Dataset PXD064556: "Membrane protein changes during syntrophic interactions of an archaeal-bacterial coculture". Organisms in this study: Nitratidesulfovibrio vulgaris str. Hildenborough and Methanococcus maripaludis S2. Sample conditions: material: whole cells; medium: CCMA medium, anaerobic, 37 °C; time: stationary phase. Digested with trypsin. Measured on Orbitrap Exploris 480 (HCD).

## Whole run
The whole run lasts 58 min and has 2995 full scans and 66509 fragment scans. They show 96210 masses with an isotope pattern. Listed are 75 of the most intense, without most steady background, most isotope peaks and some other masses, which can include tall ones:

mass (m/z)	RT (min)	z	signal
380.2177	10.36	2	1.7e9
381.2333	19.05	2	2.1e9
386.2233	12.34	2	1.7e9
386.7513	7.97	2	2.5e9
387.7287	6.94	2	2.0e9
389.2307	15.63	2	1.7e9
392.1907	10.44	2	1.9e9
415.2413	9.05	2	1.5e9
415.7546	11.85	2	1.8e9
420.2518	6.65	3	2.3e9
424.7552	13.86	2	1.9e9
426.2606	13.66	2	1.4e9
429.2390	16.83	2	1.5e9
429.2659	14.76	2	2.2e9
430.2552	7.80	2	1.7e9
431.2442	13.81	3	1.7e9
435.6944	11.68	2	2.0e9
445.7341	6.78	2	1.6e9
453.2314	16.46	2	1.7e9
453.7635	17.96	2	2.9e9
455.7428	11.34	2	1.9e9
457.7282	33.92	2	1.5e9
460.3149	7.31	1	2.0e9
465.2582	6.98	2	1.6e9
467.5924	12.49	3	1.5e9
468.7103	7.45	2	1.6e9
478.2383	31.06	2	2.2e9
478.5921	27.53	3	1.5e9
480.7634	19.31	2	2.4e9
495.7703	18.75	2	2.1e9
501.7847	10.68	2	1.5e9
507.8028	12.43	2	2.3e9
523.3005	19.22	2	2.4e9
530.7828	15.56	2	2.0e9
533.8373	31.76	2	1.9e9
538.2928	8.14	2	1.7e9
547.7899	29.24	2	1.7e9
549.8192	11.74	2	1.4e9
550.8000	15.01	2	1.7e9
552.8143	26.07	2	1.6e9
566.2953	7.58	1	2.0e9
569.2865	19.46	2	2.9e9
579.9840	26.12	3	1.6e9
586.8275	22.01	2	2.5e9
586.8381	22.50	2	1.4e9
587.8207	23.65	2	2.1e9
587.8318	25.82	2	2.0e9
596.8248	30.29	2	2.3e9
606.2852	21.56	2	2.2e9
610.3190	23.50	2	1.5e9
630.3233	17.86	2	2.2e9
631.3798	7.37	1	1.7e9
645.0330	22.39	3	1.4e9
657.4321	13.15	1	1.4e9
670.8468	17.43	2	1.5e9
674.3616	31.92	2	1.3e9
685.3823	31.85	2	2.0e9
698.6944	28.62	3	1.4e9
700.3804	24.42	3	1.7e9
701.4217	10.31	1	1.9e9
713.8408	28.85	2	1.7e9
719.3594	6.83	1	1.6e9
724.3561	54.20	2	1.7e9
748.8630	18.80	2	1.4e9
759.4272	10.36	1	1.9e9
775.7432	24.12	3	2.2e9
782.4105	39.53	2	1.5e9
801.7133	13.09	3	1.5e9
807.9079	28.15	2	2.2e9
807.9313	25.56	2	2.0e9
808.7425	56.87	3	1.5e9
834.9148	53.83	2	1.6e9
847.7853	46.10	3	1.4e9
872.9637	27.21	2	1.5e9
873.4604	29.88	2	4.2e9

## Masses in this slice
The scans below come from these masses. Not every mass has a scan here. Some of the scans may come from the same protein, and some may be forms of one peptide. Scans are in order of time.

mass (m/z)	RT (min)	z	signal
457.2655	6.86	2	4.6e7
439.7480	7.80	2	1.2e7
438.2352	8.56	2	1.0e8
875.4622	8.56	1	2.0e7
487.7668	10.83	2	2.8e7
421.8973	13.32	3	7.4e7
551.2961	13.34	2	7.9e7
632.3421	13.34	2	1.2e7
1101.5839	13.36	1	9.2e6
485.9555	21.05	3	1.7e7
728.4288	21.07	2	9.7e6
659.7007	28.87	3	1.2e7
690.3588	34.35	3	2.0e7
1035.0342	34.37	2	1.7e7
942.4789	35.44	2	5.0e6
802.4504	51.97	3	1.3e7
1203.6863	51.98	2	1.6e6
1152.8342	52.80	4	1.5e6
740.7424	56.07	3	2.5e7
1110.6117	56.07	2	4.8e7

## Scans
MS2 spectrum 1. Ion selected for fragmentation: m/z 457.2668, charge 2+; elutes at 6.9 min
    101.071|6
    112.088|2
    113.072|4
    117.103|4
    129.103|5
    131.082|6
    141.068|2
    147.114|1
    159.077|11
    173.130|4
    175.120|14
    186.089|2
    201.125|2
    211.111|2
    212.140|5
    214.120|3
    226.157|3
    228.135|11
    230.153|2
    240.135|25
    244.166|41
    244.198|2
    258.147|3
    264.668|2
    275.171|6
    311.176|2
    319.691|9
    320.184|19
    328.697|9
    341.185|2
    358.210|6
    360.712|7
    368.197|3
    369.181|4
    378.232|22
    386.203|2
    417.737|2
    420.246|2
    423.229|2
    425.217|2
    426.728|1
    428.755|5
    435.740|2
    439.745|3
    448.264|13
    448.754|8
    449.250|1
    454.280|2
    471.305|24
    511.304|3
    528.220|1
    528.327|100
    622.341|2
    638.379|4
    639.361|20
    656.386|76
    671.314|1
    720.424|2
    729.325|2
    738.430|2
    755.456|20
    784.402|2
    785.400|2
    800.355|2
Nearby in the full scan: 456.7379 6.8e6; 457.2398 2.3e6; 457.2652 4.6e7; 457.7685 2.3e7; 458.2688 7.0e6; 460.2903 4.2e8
Fragment assignments:
- y1, 175.120
- y4, 471.305
- y5, 528.327
- y5++, 264.668
- y6, 656.386
- y6++, 328.697
- y7, 755.456
- y7++, 378.232
- y8++, 428.755
- b2, 159.077
- b3, 258.147
- b4, 386.203
- y4-NH3, 454.280
- y5-NH3, 511.304
- y6-NH3, 639.361
- y6-NH3++, 320.184
- y7-NH3, 738.430
- y8-NH3++, 420.246
- b2-H2O, 141.068
- b3-H2O, 240.135
- b4-H2O, 368.197
- b4-NH3, 369.181
- b5-H2O, 425.217
- a2, 131.082
- a3, 230.153
- a4, 358.210
- prec-H2O++, 448.264
- prec-NH3++, 448.754
- internal TV-CO, 173.130
- internal QG, 186.089
- internal TV, 201.125
- internal VQ, 228.135
- Imm-Q, 101.071
- Imm-R-NH3, 112.088
Putative peptide: GTVQGPAKR, probability 99%

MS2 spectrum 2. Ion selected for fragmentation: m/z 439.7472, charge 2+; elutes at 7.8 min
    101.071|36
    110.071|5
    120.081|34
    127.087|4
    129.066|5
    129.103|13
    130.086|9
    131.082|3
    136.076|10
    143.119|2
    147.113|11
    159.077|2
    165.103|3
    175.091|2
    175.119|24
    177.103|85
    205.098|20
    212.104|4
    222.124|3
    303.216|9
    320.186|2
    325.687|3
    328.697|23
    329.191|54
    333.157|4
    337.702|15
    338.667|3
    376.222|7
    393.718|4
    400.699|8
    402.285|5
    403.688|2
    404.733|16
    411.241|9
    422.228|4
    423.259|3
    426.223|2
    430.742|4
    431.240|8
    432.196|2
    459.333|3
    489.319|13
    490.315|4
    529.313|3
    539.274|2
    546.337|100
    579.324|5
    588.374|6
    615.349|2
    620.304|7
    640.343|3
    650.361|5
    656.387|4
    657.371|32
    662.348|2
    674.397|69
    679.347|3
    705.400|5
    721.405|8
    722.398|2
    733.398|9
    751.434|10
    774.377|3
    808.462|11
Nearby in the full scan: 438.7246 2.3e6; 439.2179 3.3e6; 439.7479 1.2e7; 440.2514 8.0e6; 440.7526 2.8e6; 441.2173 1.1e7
Fragment assignments:
- y1, 175.119
- y2, 303.216
- y3, 402.285
- y4, 489.319
- y5, 546.337
- y6, 674.397
- y6++, 337.702
- y7++, 411.241
- b2, 205.098
- b3, 333.157
- y5-NH3, 529.313
- y6-H2O, 656.387
- y6-NH3, 657.371
- y6-H2O++, 328.697
- y6-NH3++, 329.191
- a2, 177.103
- prec-H2O++, 430.742
- prec-NH3++, 431.240
- Imm-Q, 101.071
- Imm-F, 120.081
Putative peptide: GFQGSVKR, probability 99%

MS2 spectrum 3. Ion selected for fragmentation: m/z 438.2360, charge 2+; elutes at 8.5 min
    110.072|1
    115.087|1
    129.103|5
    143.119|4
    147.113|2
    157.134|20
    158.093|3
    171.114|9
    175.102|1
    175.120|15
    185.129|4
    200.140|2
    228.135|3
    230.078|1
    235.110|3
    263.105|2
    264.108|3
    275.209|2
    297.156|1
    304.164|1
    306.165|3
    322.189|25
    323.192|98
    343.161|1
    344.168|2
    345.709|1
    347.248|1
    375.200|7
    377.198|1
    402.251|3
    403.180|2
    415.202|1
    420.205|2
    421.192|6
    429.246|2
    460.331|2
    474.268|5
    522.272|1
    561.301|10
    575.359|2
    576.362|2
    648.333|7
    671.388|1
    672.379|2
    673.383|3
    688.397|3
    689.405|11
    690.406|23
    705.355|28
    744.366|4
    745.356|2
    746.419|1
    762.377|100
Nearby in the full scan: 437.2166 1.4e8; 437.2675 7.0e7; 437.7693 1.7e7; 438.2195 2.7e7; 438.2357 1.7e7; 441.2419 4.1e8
Fragment assignments:
- y1, 175.120
- y2, 304.164
- y3, 375.200
- y4, 474.268
- y5, 561.301
- y6, 648.333
- y7, 705.355
- y8, 762.377
- b2, 171.114
- b3, 228.135
- y1-NH3, 158.093
- y8-H2O, 744.366
- y8-NH3, 745.356
- b4-H2O, 297.156
- a2, 143.119
- a3, 200.140
Putative peptide: IGGSSVAER, probability 99%

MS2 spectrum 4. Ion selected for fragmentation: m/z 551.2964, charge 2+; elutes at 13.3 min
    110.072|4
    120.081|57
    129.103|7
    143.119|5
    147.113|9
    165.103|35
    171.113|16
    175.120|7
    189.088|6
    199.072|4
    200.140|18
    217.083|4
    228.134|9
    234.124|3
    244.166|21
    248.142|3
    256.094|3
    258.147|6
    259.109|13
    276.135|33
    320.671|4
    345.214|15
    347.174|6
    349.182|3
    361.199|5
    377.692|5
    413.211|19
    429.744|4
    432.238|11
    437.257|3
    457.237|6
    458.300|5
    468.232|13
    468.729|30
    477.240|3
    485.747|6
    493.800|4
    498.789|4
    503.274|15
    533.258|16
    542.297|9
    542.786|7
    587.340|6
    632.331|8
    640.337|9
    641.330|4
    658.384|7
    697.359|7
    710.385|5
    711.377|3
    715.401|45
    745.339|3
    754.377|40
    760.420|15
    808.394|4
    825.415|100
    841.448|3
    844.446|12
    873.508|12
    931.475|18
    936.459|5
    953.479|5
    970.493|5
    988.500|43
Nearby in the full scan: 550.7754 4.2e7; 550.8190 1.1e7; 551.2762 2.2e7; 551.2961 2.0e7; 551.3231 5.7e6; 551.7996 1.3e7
Fragment assignments:
- y1, 147.113
- y2, 244.166
- y3, 345.214
- y4, 458.300
- y5, 587.340
- y6, 658.384
- y7, 715.401
- y8, 844.446
- y9, 931.475
- y10, 988.500
- b2, 171.113
- b3, 258.147
- y1-H2O, 129.103
- y9-H2O++, 457.237
- y10-H2O, 970.493
- y10-H2O++, 485.747
- a2, 143.119
- prec-NH3++, 542.786
Putative peptide: LGSEGAEITPK, probability 99%

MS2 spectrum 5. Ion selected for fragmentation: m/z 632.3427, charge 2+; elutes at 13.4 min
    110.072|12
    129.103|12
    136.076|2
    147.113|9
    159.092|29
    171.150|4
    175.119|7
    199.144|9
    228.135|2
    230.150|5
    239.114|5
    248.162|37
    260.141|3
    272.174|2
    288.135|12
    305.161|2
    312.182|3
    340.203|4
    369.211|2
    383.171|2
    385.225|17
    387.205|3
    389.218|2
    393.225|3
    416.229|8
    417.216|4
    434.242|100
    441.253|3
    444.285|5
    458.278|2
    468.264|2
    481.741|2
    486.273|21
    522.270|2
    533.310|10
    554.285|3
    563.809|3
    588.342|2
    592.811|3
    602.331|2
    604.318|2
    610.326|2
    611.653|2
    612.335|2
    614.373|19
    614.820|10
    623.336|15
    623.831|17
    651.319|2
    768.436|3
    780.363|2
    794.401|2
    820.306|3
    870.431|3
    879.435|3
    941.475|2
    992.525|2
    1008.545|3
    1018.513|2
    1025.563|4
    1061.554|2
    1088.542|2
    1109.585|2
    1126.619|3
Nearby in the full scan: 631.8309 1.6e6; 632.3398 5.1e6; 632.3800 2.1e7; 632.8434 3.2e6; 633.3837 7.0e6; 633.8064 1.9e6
Fragment assignments:
- y1, 175.119
- y2, 272.174
- y6, 768.436
- y7++, 441.253
- y9, 1025.563
- y10, 1126.619
- y10++, 563.809
- b2, 239.114
- b4, 383.171
- b9, 992.525
- y9-NH3, 1008.545
- y10-NH3, 1109.585
- prec-H2O++, 623.336
- prec-NH3++, 623.831
- Imm-H, 110.072
- Imm-W, 159.092
Putative peptide: HTGSIGPWRPR, probability 99%
Probably mixed in: VQRVEEEAFR (2+, m/z 631.83): b2 228.135, y3 393.225, y4 522.270, b7 870.431, b8 941.475, b9 1088.542

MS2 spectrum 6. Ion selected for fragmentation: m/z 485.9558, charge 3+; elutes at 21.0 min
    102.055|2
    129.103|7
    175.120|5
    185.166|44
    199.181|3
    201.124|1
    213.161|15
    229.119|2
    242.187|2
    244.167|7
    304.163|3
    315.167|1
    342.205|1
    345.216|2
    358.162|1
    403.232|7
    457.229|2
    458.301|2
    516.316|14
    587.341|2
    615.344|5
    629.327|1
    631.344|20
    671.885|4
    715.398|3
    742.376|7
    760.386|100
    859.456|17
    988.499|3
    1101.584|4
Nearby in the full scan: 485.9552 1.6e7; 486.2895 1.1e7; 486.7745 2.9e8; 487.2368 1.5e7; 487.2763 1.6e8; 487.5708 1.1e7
Relative to scan 4, the neutral mass is about 354.27 Da heavier. Shared peaks include that scan's y2, y3, y4, y5, y7 and y10.
Fragment assignments:
- y2, 244.167
- y3, 345.216
- y4, 458.301
- y5, 587.341
- y7, 715.398
- y10, 988.499
- y11, 1101.584
- y12++, 615.344
- y13++, 671.885
- y1-H2O, 129.103
- a2, 199.181
- Imm-E, 102.055
Putative peptide: ILKLGSEGAEITPK, probability 90%

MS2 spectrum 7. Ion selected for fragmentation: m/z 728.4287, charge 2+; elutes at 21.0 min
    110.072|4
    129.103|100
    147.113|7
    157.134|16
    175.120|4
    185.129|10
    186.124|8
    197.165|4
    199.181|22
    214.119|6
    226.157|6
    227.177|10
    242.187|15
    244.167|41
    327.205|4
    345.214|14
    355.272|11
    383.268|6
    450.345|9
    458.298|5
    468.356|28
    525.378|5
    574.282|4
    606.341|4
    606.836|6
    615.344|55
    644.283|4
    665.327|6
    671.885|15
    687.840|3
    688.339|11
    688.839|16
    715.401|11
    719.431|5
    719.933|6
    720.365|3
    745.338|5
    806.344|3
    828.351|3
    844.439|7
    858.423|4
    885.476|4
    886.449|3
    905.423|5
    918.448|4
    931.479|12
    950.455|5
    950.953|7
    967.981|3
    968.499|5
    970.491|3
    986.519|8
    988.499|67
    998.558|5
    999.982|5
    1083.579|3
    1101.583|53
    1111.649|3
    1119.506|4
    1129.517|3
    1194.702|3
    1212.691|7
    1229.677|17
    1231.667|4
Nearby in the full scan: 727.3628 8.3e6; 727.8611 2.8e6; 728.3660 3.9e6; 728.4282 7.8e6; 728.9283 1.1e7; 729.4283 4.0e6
The same neutral mass as scan 6, in a different charge state and at about the same time. The peaks in common include that scan's y2, y3, y4, y7, y10, y11, y12++ and y13++.
Fragment assignments:
- y1, 147.113
- y2, 244.167
- y3, 345.214
- y4, 458.298
- y7, 715.401
- y8, 844.439
- y9, 931.479
- y10, 988.499
- y11, 1101.583
- y12, 1229.677
- y12++, 615.344
- y13++, 671.885
- b2, 227.177
- b3, 355.272
- b4, 468.356
- b5, 525.378
- b10, 998.558
- b11, 1111.649
- b12, 1212.691
- y1-H2O, 129.103
- y2-H2O, 226.157
- y3-H2O, 327.205
- y10-H2O, 970.491
- y11-H2O, 1083.579
- y12-H2O++, 606.341
- b4-H2O, 450.345
- a2, 199.181
- internal LK, 242.187
Putative peptide: ILKLGSEGAEITPK, probability 99%

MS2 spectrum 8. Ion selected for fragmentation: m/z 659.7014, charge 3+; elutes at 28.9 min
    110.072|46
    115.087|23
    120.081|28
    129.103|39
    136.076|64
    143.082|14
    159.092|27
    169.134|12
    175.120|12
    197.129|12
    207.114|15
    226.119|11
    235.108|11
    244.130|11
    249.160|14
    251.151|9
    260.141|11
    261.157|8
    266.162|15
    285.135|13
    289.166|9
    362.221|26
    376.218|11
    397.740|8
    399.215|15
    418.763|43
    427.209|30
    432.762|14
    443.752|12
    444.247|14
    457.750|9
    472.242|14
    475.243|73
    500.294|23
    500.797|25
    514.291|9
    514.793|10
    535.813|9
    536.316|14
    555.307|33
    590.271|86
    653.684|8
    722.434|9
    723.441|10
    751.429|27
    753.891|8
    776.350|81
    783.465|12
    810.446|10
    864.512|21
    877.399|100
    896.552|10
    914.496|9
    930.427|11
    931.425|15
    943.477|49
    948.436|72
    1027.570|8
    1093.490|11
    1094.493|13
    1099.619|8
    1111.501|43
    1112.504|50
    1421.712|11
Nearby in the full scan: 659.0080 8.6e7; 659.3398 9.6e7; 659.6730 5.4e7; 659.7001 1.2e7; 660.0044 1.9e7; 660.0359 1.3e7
Fragment assignments: none made
Putative peptide: unidentified
Part of the spectrum fits: AAFHKPVIYATWDWNR (3+, m/z 659.01): b2 143.082, y1 175.120, b4 427.209, y3 475.243, b5 555.307, y4 590.271, b7 751.429, y5 776.350, b8 864.512, y6 877.399, y7 948.436, b9 1027.570, y8 1111.501

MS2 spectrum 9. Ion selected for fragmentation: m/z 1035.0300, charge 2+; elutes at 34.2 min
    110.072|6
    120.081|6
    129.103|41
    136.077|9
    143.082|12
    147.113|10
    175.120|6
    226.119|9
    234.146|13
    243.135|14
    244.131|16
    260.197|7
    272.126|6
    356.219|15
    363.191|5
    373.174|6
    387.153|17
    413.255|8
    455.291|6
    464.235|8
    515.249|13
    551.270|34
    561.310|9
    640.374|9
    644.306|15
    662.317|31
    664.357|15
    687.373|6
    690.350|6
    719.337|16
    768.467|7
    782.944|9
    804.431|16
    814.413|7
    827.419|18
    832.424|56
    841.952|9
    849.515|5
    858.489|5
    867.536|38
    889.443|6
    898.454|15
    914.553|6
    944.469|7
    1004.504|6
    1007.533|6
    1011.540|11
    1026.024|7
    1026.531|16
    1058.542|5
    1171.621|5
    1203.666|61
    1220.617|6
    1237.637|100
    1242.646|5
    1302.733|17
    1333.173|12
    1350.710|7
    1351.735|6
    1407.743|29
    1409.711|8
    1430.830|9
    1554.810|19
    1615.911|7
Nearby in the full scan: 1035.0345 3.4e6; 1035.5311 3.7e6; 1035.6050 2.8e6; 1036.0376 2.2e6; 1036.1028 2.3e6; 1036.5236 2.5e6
Fragment assignments:
- y1, 147.113
- y2, 234.146
- y3, 363.191
- y4, 464.235
- y5, 551.270
- y6, 664.357
- y7, 827.419
- y8, 898.454
- y9, 1011.540
- y11, 1237.637
- y12, 1350.710
- y13, 1407.743
- y14, 1554.810
- y15++, 841.952
- b2, 143.082
- b3, 272.126
- b4, 387.153
- b5, 515.249
- b6, 662.317
- b7, 719.337
- b8, 832.424
- b12, 1242.646
- y1-H2O, 129.103
- y11-NH3, 1220.617
- b6-H2O, 644.306
- b8-H2O, 814.413
- a3, 244.131
- a8, 804.431
- prec-H2O++, 1026.024
- internal EDK, 373.174
- internal PEIAYI, 687.373
- Imm-F, 120.081
- Imm-Y, 136.077
- prec-H2O++ isotope, 1026.531
Putative peptide: AAEDKFGLPEIAYISTESK, probability 99%
Probably mixed in: LEIVGQKVPVFAAETVEIK (2+, m/z 1035.60): b2 243.135, y2 260.197, b3 356.219, b4 455.291, b6 640.374, b7 768.467, b8 867.536, y11 1203.666, y12 1302.733, y13 1430.830, y15 1615.911

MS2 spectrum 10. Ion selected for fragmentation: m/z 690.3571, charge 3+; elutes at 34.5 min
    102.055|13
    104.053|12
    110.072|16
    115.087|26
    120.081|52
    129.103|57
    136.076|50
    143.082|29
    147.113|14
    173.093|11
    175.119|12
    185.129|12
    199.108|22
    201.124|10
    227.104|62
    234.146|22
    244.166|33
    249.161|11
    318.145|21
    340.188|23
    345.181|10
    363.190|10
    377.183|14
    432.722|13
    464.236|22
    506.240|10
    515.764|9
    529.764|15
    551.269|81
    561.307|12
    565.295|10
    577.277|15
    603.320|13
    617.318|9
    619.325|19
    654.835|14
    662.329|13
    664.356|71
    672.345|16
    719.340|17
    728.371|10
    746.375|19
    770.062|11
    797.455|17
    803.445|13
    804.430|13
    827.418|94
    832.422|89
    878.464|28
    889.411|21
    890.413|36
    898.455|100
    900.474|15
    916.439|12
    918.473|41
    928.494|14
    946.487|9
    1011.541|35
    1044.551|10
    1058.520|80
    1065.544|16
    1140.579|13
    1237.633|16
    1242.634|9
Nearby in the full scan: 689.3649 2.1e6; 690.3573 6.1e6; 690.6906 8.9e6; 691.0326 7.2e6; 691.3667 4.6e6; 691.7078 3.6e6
The same neutral mass as scan 9, at another charge and at about the same time. Shared peaks include scan 9's y3, y4, y5, y6, y7, y8, y9 and y11.
Fragment assignments:
- y1, 147.113
- y2, 234.146
- y3, 363.190
- y4, 464.236
- y5, 551.269
- y6, 664.356
- y7, 827.418
- y8, 898.455
- y9, 1011.541
- y10, 1140.579
- y11, 1237.633
- y11++, 619.325
- b2, 143.082
- b7, 719.340
- b8, 832.422
- b10, 1058.520
- b10++, 529.764
- b12, 1242.634
- y1-H2O, 129.103
- y3-H2O, 345.181
- y3-H2O++, 173.093
- a2, 115.087
- a8, 804.430
- internal IA, 185.129
- internal PE-CO, 199.108
- internal IS, 201.124
- internal PE, 227.104
- internal LPE, 340.188
- Imm-E, 102.055
- Imm-F, 120.081
- Imm-Y, 136.076
Putative peptide: AAEDKFGLPEIAYISTESK, probability 99%

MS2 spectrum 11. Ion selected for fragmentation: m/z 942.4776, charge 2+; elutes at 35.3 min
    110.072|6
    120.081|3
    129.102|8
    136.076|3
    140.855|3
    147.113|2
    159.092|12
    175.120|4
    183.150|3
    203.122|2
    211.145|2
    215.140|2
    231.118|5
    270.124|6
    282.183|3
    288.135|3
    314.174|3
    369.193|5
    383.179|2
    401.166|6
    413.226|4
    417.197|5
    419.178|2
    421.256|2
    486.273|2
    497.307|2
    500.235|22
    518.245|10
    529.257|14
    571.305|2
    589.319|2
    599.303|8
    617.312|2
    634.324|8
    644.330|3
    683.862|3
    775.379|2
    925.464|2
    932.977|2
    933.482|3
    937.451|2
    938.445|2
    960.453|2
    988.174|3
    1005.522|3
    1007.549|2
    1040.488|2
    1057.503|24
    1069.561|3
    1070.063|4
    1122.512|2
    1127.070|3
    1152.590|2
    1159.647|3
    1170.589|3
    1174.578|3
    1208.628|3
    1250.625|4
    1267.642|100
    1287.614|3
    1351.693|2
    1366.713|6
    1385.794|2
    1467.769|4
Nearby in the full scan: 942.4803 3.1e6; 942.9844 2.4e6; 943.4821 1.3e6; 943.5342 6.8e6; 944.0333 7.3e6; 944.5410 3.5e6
Fragment assignments:
- y1, 175.120
- y5, 644.330
- y6, 775.379
- y8, 960.453
- y9, 1057.503
- y9++, 529.257
- y10, 1170.589
- y11, 1267.642
- y11++, 634.324
- y12, 1366.713
- y12++, 683.862
- y13, 1467.769
- b2, 231.118
- b3, 417.197
- b4, 518.245
- b5, 617.312
- y9-NH3, 1040.488
- y11-NH3, 1250.625
- b4-H2O, 500.235
- b5-H2O, 599.303
- a2, 203.122
- a5, 589.319
- prec-H2O++, 933.482
- internal PL-CO, 183.150
- internal PL, 211.145
- internal WT-H2O, 270.124
- internal WT, 288.135
- internal MWT-H2O, 401.166
- internal MWT, 419.178
- Imm-H, 110.072
- Imm-F, 120.081
- Imm-W, 159.092
Putative peptide: VMWTVPLPGQMGFHQR, probability 99%

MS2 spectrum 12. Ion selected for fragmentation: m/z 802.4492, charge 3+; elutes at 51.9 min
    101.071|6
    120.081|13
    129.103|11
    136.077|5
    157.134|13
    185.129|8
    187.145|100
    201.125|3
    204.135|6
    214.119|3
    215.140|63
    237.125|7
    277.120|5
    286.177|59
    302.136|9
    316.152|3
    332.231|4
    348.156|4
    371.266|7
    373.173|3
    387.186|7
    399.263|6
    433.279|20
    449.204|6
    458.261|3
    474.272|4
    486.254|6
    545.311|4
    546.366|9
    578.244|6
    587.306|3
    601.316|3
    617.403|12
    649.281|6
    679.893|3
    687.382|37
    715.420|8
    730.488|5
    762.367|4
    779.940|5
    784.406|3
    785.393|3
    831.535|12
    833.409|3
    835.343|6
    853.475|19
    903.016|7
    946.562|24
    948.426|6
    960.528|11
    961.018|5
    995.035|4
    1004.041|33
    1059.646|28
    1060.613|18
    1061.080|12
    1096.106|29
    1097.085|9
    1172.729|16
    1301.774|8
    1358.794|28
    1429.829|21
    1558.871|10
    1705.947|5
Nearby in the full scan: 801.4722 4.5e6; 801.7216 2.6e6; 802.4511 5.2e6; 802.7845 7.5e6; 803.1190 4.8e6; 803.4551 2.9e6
Fragment assignments:
- y2, 204.135
- y3, 332.231
- y4, 433.279
- y5, 546.366
- y6, 617.403
- y7, 730.488
- y8, 831.535
- y9, 946.562
- y10, 1059.646
- y11, 1172.729
- y12, 1301.774
- y13, 1358.794
- y14, 1429.829
- y14++, 715.420
- y15, 1558.871
- y15++, 779.940
- y16, 1705.947
- y16++, 853.475
- y17++, 903.016
- y18++, 960.528
- y19++, 1004.041
- y21++, 1096.106
- b2, 215.140
- b3, 286.177
- b4, 399.263
- b6, 601.316
- y1-H2O, 129.103
- y19-H2O++, 995.035
- a2, 187.145
- a4, 371.266
- internal LA-CO, 157.134
- internal LA, 185.129
- internal IS, 201.125
- internal FE, 277.120
- internal SDV, 302.136
- internal ISD, 316.152
- internal FEA, 348.156
- internal AISD, 387.186
- internal SDVF, 449.204
- Imm-F, 120.081
Putative peptide: TLAISDVFEAGEIIDTLAITKGK, probability 99%

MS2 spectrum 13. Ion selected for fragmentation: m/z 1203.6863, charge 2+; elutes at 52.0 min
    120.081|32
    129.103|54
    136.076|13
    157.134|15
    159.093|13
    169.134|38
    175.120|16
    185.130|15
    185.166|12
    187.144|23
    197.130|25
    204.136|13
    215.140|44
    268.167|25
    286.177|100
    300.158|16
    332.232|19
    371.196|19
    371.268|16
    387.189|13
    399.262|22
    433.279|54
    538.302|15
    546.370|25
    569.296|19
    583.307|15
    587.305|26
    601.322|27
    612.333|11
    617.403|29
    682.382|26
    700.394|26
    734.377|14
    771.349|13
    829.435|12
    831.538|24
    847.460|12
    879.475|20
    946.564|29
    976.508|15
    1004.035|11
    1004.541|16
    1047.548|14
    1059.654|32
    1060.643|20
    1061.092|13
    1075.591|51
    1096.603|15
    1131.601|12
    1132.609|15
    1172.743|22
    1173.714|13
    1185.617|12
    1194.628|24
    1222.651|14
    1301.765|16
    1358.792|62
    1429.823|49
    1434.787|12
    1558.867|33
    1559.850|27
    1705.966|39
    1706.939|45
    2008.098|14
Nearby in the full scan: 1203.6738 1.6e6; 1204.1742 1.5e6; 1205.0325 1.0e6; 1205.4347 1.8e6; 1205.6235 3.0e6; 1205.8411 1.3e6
Fragment assignments:
- y2, 204.136
- y3, 332.232
- y4, 433.279
- y5, 546.370
- y6, 617.403
- y8, 831.538
- y9, 946.564
- y10, 1059.654
- y11, 1172.743
- y12, 1301.765
- y13, 1358.792
- y14, 1429.823
- y15, 1558.867
- y16, 1705.966
- y19++, 1004.035
- b2, 215.140
- b3, 286.177
- b4, 399.262
- b6, 601.322
- b7, 700.394
- b8, 847.460
- b9, 976.508
- b10, 1047.548
- y1-H2O, 129.103
- b2-H2O, 197.130
- b3-H2O, 268.167
- b6-H2O, 583.307
- b7-H2O, 682.382
- a2, 187.144
- a4, 371.268
- internal LA-CO, 157.134
- internal LA, 185.130
- internal GEI, 300.158
- internal AGEI, 371.196
- internal AISD, 387.189
- Imm-F, 120.081
- y19++ isotope, 1004.541
Putative peptide: TLAISDVFEAGEIIDTLAITKGK via the M+1 peak, probability 90%

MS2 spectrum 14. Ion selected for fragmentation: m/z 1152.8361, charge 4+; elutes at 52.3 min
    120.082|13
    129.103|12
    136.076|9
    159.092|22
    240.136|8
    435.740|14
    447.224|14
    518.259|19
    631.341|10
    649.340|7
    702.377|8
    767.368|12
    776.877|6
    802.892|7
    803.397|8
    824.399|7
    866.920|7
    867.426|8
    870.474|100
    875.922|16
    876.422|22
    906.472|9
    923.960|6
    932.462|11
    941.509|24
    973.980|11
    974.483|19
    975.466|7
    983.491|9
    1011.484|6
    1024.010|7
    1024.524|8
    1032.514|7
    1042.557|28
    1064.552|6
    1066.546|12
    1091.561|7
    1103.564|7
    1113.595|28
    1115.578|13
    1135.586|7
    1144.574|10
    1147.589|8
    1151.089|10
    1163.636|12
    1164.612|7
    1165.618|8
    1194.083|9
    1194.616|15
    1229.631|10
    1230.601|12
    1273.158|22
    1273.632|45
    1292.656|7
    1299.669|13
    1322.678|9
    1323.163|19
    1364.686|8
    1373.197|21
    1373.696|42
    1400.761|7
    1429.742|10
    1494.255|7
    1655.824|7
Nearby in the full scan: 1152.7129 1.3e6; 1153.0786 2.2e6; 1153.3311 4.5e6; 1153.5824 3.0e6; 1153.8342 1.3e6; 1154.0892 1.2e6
Fragment assignments: none made
Putative peptide: unidentified

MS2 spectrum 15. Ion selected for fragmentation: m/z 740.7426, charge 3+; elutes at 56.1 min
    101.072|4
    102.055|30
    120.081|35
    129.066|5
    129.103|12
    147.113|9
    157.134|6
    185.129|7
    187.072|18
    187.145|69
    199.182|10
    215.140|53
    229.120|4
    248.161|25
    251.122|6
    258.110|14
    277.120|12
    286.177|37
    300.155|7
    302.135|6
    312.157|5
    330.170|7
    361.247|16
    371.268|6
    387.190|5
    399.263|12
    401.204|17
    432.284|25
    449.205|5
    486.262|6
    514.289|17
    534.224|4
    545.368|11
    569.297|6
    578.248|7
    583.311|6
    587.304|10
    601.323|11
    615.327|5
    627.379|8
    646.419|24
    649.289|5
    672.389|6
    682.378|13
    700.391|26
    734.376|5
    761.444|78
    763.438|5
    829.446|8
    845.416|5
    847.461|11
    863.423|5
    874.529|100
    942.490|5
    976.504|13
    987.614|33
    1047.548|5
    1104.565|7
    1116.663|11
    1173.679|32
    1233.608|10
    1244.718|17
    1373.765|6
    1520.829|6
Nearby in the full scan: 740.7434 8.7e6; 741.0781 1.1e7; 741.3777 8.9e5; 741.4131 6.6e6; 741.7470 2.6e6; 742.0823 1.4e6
Compared with scan 12, this peptide measures about 185.12 Da lighter. Shared peaks include scan 12's b2, b3, b4 and b6. Moved by the same mass: that scan's y3 to 147.113 (y1 here), y4 to 248.161 (y2 here), y5 to 361.247 (y3 here), y6 to 432.284 (y4 here), y7 to 545.368 (y5 here).
Fragment assignments:
- y1, 147.113
- y2, 248.161
- y3, 361.247
- y4, 432.284
- y5, 545.368
- y6, 646.419
- y7, 761.444
- y8, 874.529
- y9, 987.614
- y10, 1116.663
- y11, 1173.679
- y12, 1244.718
- y13, 1373.765
- y14, 1520.829
- b2, 215.140
- b3, 286.177
- b4, 399.263
- b6, 601.323
- b7, 700.391
- b8, 847.461
- b9, 976.504
- b10, 1047.548
- b11, 1104.565
- b12, 1233.608
- y1-H2O, 129.103
- b6-H2O, 583.311
- b7-H2O, 682.378
- b8-H2O, 829.446
- a2, 187.145
- a4, 371.268
- internal AG-CO, 101.072
- internal AG, 129.066
- internal LA-CO, 157.134
- internal LA, 185.129
- internal GE, 187.072
- internal ID, 229.120
- internal EAG, 258.110
- internal FE, 277.120
- internal GEI, 300.155
- internal SDV, 302.135
- internal IDT-H2O, 312.157
- internal IDT, 330.170
- internal AISD, 387.190
- internal DTLA, 401.204
- internal SDVF, 449.205
- Imm-E, 102.055
- Imm-F, 120.081
Putative peptide: TLAISDVFEAGEIIDTLAITK, probability 99%

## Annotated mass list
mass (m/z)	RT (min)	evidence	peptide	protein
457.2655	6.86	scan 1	GTVQGPAKR	rpl3
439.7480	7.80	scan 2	GFQGSVKR	rpl3
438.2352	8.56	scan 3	IGGSSVAER	rpl3
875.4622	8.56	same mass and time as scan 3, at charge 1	IGGSSVAER	rpl3
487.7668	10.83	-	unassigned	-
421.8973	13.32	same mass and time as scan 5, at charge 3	HTGSIGPWRPR	rpl3
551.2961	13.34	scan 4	LGSEGAEITPK	rpl3
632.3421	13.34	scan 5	HTGSIGPWRPR	rpl3
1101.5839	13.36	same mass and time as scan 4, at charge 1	LGSEGAEITPK	rpl3
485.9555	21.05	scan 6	ILKLGSEGAEITPK	rpl3
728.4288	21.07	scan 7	ILKLGSEGAEITPK	rpl3
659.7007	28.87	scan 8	unassigned	-
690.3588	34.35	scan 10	AAEDKFGLPEIAYISTESK	rpl3
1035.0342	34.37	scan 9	AAEDKFGLPEIAYISTESK	rpl3
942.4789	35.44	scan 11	VMWTVPLPGQMGFHQR	rpl3
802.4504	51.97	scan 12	TLAISDVFEAGEIIDTLAITKGK	rpl3
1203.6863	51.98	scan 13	TLAISDVFEAGEIIDTLAITKGK via the M+1 peak	rpl3
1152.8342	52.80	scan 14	unassigned	-
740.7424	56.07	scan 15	TLAISDVFEAGEIIDTLAITK	rpl3
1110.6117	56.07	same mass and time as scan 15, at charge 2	TLAISDVFEAGEIIDTLAITK	rpl3

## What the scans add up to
- Scans 1, 2, 3, 4, 5, 6, 7, 9, 10, 11, 12, 13 and 15: 10 peptides of Large ribosomal subunit protein uL3 (rpl3, Q6LX10, Methanococcus maripaludis). These scans cover residues 163-171, 182-212, 230-240, 242-257, 264-277, 295-303 and 313-331 of its 334 residues.